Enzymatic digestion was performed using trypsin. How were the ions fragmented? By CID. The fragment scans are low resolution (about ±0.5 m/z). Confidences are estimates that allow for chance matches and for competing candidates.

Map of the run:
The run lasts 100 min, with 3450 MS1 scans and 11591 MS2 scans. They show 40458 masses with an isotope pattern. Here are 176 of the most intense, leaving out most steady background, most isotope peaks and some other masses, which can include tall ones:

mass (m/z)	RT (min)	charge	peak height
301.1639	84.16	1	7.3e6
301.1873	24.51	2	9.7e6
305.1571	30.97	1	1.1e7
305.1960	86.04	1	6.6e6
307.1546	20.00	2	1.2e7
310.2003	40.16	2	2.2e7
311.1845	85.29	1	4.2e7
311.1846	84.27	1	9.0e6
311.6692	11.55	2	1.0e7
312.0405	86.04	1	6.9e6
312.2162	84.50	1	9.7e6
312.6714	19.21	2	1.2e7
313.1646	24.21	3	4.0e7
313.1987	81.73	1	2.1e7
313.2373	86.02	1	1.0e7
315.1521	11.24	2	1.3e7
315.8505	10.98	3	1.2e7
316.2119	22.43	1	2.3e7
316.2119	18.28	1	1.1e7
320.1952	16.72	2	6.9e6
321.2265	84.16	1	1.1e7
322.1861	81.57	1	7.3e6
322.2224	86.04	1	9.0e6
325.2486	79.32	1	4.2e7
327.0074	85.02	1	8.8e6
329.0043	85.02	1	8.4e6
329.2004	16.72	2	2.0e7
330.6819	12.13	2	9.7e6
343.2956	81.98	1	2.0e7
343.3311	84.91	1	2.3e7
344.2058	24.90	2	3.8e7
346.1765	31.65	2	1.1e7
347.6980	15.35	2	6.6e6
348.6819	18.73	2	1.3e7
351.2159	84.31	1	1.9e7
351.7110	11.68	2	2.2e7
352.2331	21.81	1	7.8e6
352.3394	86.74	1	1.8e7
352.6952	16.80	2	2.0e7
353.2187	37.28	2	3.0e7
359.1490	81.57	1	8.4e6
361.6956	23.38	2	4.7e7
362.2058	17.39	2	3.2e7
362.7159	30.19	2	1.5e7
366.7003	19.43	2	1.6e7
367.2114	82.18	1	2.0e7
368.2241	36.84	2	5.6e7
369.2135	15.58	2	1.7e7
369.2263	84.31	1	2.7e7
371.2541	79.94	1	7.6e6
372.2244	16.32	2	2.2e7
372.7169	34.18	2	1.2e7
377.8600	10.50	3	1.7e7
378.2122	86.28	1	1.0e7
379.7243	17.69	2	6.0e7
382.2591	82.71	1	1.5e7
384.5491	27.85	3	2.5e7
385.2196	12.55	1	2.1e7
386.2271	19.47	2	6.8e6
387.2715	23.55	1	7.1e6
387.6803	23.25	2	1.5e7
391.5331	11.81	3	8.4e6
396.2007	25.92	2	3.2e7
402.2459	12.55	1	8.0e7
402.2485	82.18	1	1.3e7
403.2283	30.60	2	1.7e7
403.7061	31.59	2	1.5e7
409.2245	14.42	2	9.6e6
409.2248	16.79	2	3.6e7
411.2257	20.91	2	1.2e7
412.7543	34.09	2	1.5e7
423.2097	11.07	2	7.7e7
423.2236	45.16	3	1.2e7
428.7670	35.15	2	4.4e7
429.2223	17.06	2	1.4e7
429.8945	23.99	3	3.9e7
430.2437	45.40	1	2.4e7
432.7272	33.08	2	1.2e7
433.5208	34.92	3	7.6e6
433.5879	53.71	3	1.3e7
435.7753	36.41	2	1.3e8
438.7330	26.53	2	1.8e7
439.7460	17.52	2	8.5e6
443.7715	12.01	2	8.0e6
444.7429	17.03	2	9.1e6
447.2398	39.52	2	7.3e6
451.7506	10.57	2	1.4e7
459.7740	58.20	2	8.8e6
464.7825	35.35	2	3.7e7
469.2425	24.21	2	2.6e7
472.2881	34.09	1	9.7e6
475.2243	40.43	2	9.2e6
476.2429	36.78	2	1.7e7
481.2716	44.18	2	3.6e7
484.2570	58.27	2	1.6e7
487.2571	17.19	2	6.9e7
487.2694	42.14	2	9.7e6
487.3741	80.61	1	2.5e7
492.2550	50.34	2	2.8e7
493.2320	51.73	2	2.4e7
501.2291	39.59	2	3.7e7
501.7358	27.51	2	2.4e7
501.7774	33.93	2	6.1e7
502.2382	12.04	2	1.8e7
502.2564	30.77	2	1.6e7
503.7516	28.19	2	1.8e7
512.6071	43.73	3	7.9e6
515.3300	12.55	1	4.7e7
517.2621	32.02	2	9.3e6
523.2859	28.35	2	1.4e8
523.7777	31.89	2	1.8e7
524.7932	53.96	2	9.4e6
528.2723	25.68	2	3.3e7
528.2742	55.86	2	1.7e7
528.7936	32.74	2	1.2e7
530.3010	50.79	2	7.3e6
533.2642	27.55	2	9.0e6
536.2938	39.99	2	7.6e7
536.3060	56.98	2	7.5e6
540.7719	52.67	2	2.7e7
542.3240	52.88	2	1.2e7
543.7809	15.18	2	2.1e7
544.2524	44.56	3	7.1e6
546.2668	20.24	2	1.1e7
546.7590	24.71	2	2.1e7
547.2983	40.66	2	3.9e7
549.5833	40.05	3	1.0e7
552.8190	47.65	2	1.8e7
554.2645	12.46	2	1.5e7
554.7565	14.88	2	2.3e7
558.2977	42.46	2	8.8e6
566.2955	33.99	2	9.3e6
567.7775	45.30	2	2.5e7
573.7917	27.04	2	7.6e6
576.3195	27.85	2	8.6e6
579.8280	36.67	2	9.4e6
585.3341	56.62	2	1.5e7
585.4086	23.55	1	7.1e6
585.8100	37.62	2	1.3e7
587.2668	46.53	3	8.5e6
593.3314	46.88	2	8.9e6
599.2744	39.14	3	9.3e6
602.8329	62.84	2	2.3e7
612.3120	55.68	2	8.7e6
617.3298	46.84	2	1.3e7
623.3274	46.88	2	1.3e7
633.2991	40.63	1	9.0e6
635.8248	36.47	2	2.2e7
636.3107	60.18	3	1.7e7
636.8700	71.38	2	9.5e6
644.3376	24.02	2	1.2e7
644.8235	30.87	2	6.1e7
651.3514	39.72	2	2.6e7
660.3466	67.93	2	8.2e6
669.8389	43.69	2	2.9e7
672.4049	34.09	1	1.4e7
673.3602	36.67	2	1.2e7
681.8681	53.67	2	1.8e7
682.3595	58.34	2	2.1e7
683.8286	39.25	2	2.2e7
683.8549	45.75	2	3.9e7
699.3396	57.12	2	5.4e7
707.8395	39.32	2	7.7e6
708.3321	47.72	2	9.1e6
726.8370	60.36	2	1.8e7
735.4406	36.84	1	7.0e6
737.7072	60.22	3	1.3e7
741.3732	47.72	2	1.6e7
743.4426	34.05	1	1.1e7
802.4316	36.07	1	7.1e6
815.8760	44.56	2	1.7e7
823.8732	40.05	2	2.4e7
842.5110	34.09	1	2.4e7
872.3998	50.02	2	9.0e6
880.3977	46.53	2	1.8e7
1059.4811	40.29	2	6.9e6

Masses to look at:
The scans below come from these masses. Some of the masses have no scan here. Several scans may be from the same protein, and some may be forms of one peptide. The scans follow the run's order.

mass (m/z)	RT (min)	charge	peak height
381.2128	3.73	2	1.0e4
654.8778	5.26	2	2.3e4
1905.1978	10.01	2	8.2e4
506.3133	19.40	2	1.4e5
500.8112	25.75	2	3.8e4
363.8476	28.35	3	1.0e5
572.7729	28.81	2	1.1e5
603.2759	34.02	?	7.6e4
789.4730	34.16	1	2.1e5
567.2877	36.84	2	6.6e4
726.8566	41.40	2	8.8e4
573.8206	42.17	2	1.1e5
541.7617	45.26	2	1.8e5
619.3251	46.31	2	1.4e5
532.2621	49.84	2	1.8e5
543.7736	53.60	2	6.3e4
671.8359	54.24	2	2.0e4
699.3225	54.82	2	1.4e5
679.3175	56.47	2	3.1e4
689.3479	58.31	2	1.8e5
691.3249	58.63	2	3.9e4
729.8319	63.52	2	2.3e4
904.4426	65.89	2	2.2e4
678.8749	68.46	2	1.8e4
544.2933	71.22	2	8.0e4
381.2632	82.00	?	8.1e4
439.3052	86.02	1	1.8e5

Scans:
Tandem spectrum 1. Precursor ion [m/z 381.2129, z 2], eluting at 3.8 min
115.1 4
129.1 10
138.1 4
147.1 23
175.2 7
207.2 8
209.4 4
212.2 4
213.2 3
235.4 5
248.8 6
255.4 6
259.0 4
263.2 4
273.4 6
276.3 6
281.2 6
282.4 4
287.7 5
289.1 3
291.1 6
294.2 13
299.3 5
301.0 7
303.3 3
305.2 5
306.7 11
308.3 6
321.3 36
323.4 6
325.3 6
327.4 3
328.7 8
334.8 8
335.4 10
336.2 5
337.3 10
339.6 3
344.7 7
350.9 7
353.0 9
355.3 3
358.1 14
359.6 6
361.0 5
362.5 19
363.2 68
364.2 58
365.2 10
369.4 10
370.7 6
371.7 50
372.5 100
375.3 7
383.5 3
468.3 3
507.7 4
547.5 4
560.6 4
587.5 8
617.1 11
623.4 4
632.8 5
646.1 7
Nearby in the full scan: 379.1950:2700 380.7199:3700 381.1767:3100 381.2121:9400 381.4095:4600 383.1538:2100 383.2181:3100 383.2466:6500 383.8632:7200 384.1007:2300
Candidate sequences: none found

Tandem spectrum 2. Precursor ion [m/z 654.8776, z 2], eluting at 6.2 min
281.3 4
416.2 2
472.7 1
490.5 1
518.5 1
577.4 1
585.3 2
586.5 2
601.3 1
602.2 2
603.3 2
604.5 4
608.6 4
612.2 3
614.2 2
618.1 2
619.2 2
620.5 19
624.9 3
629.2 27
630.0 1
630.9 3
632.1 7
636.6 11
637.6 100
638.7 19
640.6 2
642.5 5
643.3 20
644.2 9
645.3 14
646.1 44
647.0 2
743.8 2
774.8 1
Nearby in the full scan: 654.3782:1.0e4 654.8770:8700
Candidate sequences: unknown

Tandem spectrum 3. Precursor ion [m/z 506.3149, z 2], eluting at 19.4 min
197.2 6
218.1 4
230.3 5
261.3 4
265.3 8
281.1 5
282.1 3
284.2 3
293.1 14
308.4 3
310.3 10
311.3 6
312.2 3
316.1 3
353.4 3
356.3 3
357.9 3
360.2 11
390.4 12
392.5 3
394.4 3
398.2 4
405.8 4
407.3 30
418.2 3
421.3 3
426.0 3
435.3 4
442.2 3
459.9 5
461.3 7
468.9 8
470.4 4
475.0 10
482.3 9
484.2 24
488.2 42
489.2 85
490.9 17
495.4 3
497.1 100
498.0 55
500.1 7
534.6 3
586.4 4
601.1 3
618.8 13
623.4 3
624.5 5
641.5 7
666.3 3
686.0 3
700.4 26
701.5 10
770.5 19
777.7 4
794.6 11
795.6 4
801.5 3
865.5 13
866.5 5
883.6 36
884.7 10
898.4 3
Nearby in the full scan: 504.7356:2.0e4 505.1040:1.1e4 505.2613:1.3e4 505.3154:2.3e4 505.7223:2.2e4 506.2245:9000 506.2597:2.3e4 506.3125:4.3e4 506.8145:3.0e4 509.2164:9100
Candidate sequences: not identified

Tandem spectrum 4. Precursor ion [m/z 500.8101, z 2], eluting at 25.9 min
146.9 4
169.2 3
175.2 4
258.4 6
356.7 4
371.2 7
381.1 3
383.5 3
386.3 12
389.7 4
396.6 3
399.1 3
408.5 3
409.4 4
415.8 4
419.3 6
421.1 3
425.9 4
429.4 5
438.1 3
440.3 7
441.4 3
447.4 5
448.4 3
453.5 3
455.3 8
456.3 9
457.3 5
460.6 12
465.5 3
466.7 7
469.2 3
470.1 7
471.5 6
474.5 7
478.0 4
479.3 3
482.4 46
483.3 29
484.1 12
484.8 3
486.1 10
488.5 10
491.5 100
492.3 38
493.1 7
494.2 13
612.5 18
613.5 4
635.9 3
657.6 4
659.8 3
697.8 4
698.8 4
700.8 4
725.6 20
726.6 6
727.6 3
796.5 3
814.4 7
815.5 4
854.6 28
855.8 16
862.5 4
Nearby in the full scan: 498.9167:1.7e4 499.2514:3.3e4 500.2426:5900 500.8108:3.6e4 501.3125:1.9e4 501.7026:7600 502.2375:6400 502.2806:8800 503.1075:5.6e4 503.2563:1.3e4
Candidate sequences: not identified

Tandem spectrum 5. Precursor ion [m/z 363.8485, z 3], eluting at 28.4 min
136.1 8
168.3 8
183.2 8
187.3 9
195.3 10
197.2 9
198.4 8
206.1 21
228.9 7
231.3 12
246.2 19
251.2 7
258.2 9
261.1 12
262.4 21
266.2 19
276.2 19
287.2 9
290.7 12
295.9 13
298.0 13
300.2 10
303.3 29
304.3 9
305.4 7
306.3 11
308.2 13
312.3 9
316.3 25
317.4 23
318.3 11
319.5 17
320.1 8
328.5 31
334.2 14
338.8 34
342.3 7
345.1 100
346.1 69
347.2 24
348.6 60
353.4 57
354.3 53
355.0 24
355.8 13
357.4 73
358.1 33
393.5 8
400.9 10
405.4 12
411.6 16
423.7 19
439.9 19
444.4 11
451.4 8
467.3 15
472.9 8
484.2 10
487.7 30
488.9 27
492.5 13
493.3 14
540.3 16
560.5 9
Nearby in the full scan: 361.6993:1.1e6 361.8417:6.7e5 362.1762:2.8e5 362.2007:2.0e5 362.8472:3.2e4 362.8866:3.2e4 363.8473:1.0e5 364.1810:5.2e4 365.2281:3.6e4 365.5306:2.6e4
Candidate sequences: no peptide assigned

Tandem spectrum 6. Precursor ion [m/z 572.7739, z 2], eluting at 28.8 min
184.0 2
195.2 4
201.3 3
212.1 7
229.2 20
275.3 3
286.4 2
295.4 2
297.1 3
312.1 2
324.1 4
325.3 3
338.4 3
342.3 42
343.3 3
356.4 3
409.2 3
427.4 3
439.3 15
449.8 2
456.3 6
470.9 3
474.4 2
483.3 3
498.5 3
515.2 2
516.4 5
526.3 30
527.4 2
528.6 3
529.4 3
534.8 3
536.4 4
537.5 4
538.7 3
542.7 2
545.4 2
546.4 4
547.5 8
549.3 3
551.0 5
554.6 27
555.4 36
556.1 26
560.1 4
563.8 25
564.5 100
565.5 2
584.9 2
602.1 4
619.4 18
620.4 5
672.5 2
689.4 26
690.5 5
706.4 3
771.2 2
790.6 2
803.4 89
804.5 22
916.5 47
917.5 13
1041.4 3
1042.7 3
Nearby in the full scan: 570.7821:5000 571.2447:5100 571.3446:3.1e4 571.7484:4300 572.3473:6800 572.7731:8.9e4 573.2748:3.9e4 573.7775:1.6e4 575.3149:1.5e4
Candidate sequences:
1. NNINYSTYR - 99%
Fragment assignments:
212.1	b2-NH3
229.2	b2
324.1	b3-H2O
338.4	y2
342.3	b3
439.3	y3
456.3	b4
526.3	y4
527.4	y4 isotope
563.8	precursor-H2O++
619.4	b5
620.4	b5 isotope
689.4	y5
690.5	y5 isotope
706.4	b6
803.4	y6
804.5	y6 isotope
916.5	y7
917.5	y7 isotope

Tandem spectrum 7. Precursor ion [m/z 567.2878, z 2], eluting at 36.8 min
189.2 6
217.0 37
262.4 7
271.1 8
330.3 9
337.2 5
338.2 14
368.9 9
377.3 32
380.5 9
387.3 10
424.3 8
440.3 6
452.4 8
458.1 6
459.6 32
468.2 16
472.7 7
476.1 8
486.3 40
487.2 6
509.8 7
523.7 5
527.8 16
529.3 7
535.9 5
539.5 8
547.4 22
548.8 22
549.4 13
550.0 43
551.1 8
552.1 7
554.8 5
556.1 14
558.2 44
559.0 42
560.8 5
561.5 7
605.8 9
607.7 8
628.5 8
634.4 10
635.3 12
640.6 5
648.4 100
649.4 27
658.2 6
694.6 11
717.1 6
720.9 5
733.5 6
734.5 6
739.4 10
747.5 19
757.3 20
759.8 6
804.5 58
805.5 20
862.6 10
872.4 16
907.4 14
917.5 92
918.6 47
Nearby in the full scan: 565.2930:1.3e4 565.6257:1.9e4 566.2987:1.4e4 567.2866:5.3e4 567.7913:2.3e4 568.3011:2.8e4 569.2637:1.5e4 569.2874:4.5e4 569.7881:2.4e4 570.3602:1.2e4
Candidate sequences:
1. SELGVTAVDDK - 99%
Fragment assignments:
189.2	a2
217.0	b2
262.4	y2
330.3	b3
377.3	y3
387.3	b4
459.6	y9++
468.2	b5-H2O
476.1	y4
486.3	b5
487.2	b5 isotope
529.3	y5-H2O
547.4	y5
558.2	precursor-H2O++
648.4	y6
649.4	y6 isotope
739.4	b8-H2O
747.5	y7
757.3	b8
804.5	y8
805.5	y8 isotope
872.4	b9
917.5	y9
918.6	y9 isotope

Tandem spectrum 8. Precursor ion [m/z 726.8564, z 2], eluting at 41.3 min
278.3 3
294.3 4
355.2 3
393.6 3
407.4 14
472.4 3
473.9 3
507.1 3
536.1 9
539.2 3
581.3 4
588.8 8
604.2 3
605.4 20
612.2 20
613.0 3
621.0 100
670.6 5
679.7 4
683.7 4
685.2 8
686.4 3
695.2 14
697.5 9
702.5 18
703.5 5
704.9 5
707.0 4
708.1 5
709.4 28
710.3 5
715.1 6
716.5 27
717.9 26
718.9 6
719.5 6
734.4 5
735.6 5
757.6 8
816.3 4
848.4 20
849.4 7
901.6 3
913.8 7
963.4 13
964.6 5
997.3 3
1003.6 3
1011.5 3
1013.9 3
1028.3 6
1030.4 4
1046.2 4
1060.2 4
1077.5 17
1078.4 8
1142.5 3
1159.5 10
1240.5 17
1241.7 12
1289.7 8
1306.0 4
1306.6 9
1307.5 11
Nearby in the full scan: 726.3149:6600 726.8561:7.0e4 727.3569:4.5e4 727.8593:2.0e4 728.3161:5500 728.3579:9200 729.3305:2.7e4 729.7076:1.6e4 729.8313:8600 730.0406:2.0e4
Candidate sequences:
1. LVYNDNPTELM[Oxidation]K - 99%
Fragment assignments:
294.3	y2
407.4	y3
536.1	y4
539.2	y9++
605.4	b5
621.0	y10++
717.9	precursor-H2O++
734.4	y6
816.3	b7
848.4	y7
849.4	y7 isotope
963.4	y8
964.6	y8 isotope
1077.5	y9
1078.4	y9 isotope
1142.5	b10-NH3
1159.5	b10
1240.5	y10
1241.7	y10 isotope
1289.7	b11-NH3
1306.6	b11

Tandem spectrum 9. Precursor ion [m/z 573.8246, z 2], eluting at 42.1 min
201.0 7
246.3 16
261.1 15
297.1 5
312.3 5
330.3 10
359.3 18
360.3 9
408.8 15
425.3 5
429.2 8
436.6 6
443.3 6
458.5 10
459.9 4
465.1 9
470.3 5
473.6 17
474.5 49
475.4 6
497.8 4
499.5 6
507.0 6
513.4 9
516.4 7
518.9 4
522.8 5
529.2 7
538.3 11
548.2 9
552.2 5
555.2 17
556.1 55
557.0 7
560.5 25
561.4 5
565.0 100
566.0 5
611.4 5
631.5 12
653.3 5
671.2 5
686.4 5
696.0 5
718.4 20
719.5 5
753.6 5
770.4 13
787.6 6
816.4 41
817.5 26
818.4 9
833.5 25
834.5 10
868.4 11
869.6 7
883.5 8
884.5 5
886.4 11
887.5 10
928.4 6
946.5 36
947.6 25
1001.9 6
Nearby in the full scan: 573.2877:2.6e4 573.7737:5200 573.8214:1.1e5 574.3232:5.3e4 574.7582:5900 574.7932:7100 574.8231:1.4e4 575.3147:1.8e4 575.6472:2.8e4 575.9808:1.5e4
Candidate sequences:
1. VTIDSASLVNK - 99%
Fragment assignments:
201.0	b2
261.1	y2
429.2	b4
516.4	b5
560.5	y5
561.4	y5 isotope
565.0	precursor-H2O++
631.5	y6
718.4	y7
719.5	y7 isotope
787.6	b8
816.4	y8-NH3
817.5	y8-NH3 isotope
833.5	y8
834.5	y8 isotope
868.4	b9-H2O
886.4	b9
946.5	y9
947.6	y9 isotope

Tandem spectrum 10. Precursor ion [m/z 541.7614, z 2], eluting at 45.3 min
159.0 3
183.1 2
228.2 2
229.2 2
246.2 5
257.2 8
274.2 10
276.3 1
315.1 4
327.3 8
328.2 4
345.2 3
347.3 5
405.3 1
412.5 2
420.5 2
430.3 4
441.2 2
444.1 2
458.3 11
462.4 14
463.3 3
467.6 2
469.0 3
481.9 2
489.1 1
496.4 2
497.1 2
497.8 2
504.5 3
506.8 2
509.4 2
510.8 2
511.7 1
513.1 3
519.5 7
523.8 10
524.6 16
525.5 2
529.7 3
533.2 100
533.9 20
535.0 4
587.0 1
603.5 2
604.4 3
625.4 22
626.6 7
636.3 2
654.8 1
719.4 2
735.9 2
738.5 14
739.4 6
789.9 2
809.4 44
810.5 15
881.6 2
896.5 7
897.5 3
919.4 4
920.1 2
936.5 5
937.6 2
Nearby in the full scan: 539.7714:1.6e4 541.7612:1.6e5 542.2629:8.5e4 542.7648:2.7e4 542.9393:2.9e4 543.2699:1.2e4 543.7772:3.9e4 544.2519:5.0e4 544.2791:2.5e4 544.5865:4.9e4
Candidate sequences:
1. WSALYDAEK - 99%
Fragment assignments:
246.2	a2
257.2	b2-NH3
274.2	b2
276.3	y2
327.3	b3-H2O
345.2	b3
347.3	y3
430.3	a4
458.3	b4
462.4	y4
463.3	y4 isotope
533.2	precursor-H2O++
625.4	y5
626.6	y5 isotope
738.5	y6
739.4	y6 isotope
809.4	y7
810.5	y7 isotope
896.5	y8
897.5	y8 isotope
936.5	b8
937.6	b8 isotope

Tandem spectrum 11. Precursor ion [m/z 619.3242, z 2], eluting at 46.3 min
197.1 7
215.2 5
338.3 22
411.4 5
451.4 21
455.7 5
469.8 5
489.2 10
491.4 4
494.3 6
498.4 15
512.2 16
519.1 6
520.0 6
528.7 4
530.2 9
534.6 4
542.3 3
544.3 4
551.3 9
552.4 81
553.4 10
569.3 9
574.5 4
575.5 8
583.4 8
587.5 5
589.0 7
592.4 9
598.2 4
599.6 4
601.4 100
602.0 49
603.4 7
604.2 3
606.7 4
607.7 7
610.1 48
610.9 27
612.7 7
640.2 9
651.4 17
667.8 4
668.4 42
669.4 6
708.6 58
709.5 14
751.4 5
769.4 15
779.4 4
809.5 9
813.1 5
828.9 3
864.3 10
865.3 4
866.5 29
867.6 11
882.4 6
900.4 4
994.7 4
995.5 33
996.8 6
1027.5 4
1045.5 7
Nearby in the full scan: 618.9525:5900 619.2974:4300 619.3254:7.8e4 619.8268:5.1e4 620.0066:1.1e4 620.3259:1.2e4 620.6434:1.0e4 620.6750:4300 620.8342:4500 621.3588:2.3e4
Candidate sequences:
1. EIEGTGVTLYR - 99%
Fragment assignments:
215.2	a2
338.3	y2
411.4	b4-H2O
451.4	y3
498.4	y9++
512.2	b5-H2O
530.2	b5
552.4	y4
553.4	y4 isotope
569.3	b6-H2O
587.5	b6
610.1	precursor-H2O++
651.4	y5
668.4	b7-H2O
669.4	b7-H2O isotope
708.6	y6
709.5	y6 isotope
769.4	b8-H2O
809.5	y7
866.5	y8
867.6	y8 isotope
882.4	b9-H2O
995.5	y9
1045.5	b10-H2O

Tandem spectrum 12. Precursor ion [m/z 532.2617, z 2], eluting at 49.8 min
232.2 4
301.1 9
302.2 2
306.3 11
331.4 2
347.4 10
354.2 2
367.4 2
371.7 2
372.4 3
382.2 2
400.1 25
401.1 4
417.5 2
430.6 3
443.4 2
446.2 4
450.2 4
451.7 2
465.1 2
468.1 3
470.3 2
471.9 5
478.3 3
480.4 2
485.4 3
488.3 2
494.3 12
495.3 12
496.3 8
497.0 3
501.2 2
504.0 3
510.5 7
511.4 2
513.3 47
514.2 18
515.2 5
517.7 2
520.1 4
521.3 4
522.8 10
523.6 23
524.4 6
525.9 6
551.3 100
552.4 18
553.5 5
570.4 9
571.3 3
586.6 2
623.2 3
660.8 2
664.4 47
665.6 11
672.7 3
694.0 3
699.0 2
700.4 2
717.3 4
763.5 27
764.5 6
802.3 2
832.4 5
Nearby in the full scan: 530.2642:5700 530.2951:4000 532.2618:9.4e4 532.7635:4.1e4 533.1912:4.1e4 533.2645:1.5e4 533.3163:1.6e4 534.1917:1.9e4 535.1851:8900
Candidate sequences:
1. DGQVLGFDGR - 99%
Fragment assignments:
232.2	y2
301.1	b3
347.4	y3
382.2	b4-H2O
494.3	y4
495.3	b5-H2O
513.3	b5
514.2	b5 isotope
523.6	precursor-H2O++
551.3	y5
570.4	b6
571.3	b6 isotope
664.4	y6
665.6	y6 isotope
700.4	b7-NH3
763.5	y7
764.5	y7 isotope
832.4	b8

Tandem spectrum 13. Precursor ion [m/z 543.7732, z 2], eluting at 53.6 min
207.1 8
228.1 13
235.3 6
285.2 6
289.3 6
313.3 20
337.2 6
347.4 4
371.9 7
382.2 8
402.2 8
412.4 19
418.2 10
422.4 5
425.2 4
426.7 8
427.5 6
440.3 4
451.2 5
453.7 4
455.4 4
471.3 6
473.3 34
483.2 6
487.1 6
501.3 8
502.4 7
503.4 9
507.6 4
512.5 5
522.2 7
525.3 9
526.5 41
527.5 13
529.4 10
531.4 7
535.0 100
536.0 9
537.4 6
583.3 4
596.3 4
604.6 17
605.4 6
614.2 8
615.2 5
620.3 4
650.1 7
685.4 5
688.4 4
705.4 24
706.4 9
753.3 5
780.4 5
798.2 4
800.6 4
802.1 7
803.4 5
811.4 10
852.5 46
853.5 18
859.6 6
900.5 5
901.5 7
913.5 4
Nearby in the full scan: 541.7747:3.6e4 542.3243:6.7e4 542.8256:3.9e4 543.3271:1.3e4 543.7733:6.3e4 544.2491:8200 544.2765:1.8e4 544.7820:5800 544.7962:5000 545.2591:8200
Candidate sequences:
1. YAFTMALNR - 99%
Fragment assignments:
207.1	a2
235.3	b2
289.3	y2
382.2	b3
402.2	y3
426.7	y7++
473.3	y4
483.2	b4
535.0	precursor-H2O++
596.3	b5-H2O
604.6	y5
605.4	y5 isotope
685.4	b6
688.4	y6-NH3
705.4	y6
706.4	y6 isotope
780.4	b7-H2O
852.5	y7
853.5	y7 isotope

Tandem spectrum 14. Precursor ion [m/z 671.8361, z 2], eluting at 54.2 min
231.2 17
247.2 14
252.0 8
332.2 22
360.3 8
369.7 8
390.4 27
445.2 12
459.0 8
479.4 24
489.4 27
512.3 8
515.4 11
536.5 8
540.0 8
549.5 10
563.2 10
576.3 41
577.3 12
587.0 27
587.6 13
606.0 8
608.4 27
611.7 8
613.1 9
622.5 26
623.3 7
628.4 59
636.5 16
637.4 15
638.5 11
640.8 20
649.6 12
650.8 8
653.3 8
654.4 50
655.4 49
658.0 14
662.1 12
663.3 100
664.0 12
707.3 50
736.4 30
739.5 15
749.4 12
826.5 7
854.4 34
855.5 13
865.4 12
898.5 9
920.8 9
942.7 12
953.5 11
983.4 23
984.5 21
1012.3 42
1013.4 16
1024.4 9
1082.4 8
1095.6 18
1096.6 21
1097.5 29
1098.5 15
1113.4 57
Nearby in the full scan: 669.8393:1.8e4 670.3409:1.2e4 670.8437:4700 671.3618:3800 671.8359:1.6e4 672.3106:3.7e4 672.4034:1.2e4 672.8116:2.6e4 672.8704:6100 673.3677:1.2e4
Candidate sequences:
1. VFLEDYSVQSR - 99%
Fragment assignments:
247.2	b2
332.2	a3
360.3	b3
390.4	y3
489.4	y4 or b4
540.0	y9-H2O++
576.3	y5
577.3	y5 isotope
622.5	y10++
663.3	precursor-H2O++
739.5	y6
749.4	b6-H2O
826.5	a7
854.4	y7
855.5	y7 isotope
953.5	b8
983.4	y8
1096.6	y9

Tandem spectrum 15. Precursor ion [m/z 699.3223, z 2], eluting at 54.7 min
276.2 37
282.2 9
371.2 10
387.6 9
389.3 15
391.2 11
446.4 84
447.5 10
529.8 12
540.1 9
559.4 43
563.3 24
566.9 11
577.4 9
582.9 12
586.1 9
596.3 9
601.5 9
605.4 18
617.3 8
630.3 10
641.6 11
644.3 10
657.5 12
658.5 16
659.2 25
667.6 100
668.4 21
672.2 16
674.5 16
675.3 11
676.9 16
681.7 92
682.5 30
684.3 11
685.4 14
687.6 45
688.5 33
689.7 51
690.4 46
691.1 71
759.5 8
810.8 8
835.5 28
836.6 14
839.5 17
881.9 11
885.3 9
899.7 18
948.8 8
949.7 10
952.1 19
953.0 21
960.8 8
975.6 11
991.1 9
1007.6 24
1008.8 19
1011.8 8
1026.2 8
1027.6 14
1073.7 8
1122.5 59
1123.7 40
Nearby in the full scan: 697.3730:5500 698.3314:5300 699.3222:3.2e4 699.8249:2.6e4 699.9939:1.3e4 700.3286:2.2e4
Candidate sequences:
1. M[Oxidation]QDGDFELGLTR - 99%
Fragment assignments:
276.2	y2 or b2
389.3	y3
391.2	b3
446.4	y4
447.5	y4 isotope
559.4	y5
563.3	b5
690.4	precursor-H2O++
835.5	y7
836.6	y7 isotope
1007.6	y9
1122.5	y10 or b10

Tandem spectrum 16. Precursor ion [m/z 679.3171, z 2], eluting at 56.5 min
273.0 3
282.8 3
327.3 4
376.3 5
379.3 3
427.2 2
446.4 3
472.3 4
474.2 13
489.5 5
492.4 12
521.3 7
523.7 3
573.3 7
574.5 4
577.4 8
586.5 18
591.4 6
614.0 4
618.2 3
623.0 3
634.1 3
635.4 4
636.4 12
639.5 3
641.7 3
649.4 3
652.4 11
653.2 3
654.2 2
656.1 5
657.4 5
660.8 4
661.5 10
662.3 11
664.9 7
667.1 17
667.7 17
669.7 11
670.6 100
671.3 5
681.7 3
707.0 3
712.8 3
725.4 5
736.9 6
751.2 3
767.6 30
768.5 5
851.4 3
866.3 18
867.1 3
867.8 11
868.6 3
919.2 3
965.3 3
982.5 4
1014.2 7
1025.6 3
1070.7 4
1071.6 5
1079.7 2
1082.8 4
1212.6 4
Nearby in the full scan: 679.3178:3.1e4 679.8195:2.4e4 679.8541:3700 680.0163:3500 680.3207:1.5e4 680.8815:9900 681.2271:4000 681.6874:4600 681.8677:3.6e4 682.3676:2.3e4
Candidate sequences:
1. ADTGFVDYINDK - 99%
Fragment assignments:
327.3	b4-H2O
376.3	y3
472.3	y4-NH3
474.2	b5-H2O
489.5	y4
492.4	b5
573.3	b6-H2O
577.4	y10-H2O++
586.5	y10++
591.4	b6
652.4	y5
670.6	precursor-H2O++
767.6	y6
768.5	y6 isotope
851.4	b8-H2O
866.3	y7
982.5	b9
1070.7	y9
1079.7	b10-NH3

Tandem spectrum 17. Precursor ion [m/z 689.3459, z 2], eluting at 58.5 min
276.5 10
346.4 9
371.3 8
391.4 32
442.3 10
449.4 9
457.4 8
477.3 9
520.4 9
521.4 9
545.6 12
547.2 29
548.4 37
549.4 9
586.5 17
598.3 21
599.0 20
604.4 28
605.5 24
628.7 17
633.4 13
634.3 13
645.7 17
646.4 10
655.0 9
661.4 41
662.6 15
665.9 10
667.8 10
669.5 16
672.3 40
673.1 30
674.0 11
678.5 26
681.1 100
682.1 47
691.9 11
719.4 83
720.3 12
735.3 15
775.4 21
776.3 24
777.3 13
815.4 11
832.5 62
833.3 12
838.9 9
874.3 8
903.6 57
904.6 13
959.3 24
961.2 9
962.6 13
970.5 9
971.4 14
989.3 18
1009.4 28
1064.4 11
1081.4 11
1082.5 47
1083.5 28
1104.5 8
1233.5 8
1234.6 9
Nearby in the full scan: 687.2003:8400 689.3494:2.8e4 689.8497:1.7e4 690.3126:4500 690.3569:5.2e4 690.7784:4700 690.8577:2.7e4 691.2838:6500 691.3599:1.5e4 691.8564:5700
Candidate sequences: unknown

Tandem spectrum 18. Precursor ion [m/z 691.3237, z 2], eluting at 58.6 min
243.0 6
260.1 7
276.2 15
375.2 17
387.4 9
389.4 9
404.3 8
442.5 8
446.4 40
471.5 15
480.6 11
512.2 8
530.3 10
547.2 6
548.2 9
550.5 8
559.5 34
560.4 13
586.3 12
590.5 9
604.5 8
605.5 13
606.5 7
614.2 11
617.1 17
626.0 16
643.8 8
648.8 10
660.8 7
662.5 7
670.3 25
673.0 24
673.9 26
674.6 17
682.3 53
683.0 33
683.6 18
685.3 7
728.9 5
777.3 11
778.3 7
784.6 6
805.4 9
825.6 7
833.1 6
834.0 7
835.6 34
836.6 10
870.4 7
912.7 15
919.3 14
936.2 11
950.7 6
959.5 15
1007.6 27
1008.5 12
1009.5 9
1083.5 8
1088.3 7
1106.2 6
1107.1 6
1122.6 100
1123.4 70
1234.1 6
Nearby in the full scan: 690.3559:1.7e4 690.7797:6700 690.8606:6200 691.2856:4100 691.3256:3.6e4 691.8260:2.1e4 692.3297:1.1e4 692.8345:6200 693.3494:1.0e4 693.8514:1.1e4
Against scan 15, the neutral mass is about 16.00 Da lighter. Shared peaks include that scan's y3, y4, y5, y7 and y9. Moved by the same mass: scan 15's b3 to 375.2, b5 to 547.2.
Candidate sequences:
1. MQDGDFELGLTR - 99%
Fragment assignments:
243.0	b2-NH3
260.1	b2
276.2	y2
375.2	b3
389.4	y3
404.3	a4
446.4	y4
530.3	b5-NH3
547.2	b5
559.5	y5
560.4	y5 isotope
626.0	y11++
682.3	precursor-H2O++
805.4	b7-H2O
835.6	y7
836.6	y7 isotope
950.7	y8
1007.6	y9
1008.5	y9 isotope
1122.6	y10
1123.4	y10 isotope

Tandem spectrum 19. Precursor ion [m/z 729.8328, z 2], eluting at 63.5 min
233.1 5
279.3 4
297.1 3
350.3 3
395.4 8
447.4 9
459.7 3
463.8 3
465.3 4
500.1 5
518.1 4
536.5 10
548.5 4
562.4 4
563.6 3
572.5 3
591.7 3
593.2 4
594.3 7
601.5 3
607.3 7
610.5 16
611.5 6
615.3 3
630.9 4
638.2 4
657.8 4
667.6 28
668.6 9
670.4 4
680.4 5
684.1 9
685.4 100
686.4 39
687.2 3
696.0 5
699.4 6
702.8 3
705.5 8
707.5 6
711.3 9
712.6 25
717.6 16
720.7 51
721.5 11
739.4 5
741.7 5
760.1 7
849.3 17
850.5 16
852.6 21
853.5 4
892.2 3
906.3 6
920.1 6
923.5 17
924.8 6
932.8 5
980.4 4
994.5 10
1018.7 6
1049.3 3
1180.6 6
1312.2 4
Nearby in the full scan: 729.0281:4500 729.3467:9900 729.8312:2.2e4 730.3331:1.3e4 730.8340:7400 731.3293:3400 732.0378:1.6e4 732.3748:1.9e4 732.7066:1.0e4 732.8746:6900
Candidate sequences:
1. YDADAALEYWNK - 99%
Fragment assignments:
279.3	b2
350.3	b3
447.4	y3
465.3	b4
536.5	b5
607.3	b6
610.5	y4
611.5	y4 isotope
720.7	precursor-H2O++
739.4	y5
849.3	b8
852.6	y6
853.5	y6 isotope
923.5	y7
994.5	y8 or b9-H2O

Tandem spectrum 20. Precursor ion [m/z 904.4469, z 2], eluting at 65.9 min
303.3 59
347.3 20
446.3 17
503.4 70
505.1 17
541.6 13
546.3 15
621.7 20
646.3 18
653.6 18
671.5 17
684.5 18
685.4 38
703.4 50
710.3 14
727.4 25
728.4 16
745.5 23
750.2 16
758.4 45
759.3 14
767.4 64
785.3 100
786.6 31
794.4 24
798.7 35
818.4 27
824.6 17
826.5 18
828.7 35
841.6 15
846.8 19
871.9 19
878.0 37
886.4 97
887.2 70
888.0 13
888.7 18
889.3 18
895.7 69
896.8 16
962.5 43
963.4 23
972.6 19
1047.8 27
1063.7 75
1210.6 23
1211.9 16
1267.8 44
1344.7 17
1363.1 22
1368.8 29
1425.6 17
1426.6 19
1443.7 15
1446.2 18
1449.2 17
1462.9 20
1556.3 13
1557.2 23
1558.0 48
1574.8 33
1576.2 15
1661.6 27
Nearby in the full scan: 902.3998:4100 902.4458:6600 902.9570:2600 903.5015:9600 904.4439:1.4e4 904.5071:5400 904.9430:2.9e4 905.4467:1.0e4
Candidate sequences:
1. EYFTGFTGSN[Deamidated]GTVVISK - 90%
Fragment assignments:
347.3	y3
446.3	y4
646.3	y6
703.4	y7
727.4	b6-H2O
745.5	b6
758.4	y15++
818.4	y8
895.7	precursor-H2O++
962.5	y10
963.4	y10 isotope
1063.7	y11
1210.6	y12
1267.8	y13
1368.8	y14
1443.7	b14-H2O
1574.8	b15

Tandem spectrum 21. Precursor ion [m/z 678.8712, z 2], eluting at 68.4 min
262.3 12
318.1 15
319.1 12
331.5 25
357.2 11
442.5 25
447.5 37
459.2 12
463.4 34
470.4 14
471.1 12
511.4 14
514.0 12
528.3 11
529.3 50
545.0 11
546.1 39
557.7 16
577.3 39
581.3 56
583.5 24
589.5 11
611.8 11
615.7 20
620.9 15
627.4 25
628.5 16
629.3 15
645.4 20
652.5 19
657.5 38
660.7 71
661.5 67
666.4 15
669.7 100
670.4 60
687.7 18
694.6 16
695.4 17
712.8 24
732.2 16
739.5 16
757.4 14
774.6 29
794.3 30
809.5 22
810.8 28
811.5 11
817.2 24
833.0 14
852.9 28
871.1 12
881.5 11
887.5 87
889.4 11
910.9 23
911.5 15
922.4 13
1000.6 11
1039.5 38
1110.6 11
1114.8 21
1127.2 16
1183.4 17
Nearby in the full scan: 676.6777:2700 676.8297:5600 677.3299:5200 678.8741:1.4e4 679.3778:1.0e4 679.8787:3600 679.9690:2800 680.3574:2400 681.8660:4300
Candidate sequences:
1. IENIIEVVEGNK - 99%
Fragment assignments:
318.1	y3
357.2	b3
442.5	a4
447.5	y4
470.4	b4
546.1	y5
583.5	b5
645.4	y6
669.7	precursor-H2O++
694.6	b6-H2O
774.6	y7
887.5	y8
910.9	b8
1000.6	y9
1039.5	b9
1114.8	y10

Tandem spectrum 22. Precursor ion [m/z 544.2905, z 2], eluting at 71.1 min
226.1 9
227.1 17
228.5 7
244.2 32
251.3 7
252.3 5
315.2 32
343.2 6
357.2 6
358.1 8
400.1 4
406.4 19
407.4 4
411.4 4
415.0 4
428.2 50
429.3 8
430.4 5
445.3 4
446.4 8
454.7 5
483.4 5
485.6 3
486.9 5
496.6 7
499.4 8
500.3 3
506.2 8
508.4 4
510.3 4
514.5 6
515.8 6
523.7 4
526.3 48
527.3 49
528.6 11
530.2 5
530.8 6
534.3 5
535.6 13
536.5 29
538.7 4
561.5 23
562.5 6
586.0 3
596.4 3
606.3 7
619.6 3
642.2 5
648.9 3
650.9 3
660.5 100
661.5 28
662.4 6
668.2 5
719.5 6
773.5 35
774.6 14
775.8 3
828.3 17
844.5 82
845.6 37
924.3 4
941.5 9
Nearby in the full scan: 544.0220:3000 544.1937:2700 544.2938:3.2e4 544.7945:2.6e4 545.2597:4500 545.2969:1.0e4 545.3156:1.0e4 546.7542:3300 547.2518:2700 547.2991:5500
Candidate sequences:
1. DQAIVDWLK - 99%
Fragment assignments:
226.1	b2-H2O
227.1	b2-NH3
244.2	b2
315.2	b3
428.2	b4
446.4	y3
499.4	a5
510.3	b5-NH3
527.3	b5
535.6	precursor-H2O++
561.5	y4
562.5	y4 isotope
660.5	y5
661.5	y5 isotope
773.5	y6
774.6	y6 isotope
828.3	b7
844.5	y7
845.6	y7 isotope
941.5	b8

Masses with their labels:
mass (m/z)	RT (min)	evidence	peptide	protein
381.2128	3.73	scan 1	not assigned	-
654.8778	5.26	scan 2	not assigned	-
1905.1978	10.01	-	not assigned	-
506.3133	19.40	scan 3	not assigned	-
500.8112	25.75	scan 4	not assigned	-
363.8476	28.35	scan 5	not assigned	-
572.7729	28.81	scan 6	NNINYSTYR	Xaa-Pro aminopeptidase (A0A1M6EIM7)
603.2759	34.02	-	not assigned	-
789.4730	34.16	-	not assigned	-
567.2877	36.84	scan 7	SELGVTAVDDK	Oligopeptide transport system substrate-binding protein (A0A1M6B0Y4)
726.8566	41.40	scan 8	LVYNDNPTELM[Oxidation]K	Xaa-Pro aminopeptidase (A0A1M6EIM7)
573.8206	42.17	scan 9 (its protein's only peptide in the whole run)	VTIDSASLVNK	dxr (rests on one peptide)
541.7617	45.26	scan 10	WSALYDAEK	Oligopeptide transport system substrate-binding protein (A0A1M6B0Y4)
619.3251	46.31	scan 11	EIEGTGVTLYR	Xaa-Pro aminopeptidase (A0A1M6EIM7)
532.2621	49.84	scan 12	DGQVLGFDGR	Xaa-Pro aminopeptidase (A0A1M6EIM7)
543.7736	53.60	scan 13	YAFTMALNR	Oligopeptide transport system substrate-binding protein (A0A1M6B0Y4)
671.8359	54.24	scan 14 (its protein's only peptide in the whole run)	VFLEDYSVQSR	Ech hydrogenase subunit E (A0A1M5YLT3) (rests on one peptide)
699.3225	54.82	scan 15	M[Oxidation]QDGDFELGLTR	Oligopeptide transport system substrate-binding protein (A0A1M6B0Y4)
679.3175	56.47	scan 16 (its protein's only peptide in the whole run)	ADTGFVDYINDK	Fructuronate reductase (A0A1M5YUR6) (rests on one peptide)
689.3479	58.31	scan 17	not assigned	-
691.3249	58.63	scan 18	MQDGDFELGLTR	Oligopeptide transport system substrate-binding protein (A0A1M6B0Y4)
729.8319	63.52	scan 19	YDADAALEYWNK	Oligopeptide transport system substrate-binding protein (A0A1M6B0Y4)
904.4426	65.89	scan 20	EYFTGFTGSN[Deamidated]GTVVISK	Xaa-Pro aminopeptidase (A0A1M6EIM7)
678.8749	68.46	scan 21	IENIIEVVEGNK	Xaa-Pro aminopeptidase (A0A1M6EIM7)
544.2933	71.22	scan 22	DQAIVDWLK	Xaa-Pro aminopeptidase (A0A1M6EIM7)
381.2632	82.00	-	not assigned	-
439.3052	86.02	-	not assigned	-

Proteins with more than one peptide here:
- Scans 6, 8, 11, 12, 20, 21 and 22: 7 peptides of Xaa-Pro aminopeptidase (SAMN02745229_03737, A0A1M6EIM7, Butyrivibrio fibrisolvens). These scans cover residues 59-75, 93-103, 122-131, 289-297, 308-319, 539-550 and 602-610 of its 618 residues.
- Scans 7, 10, 13, 15, 18 and 19: 5 peptides of Oligopeptide transport system substrate-binding protein (SAMN02745229_03056, A0A1M6B0Y4, Butyrivibrio fibrisolvens). These scans cover residues 173-183, 331-339, 384-395, 451-462 and 513-521 of its 565 residues.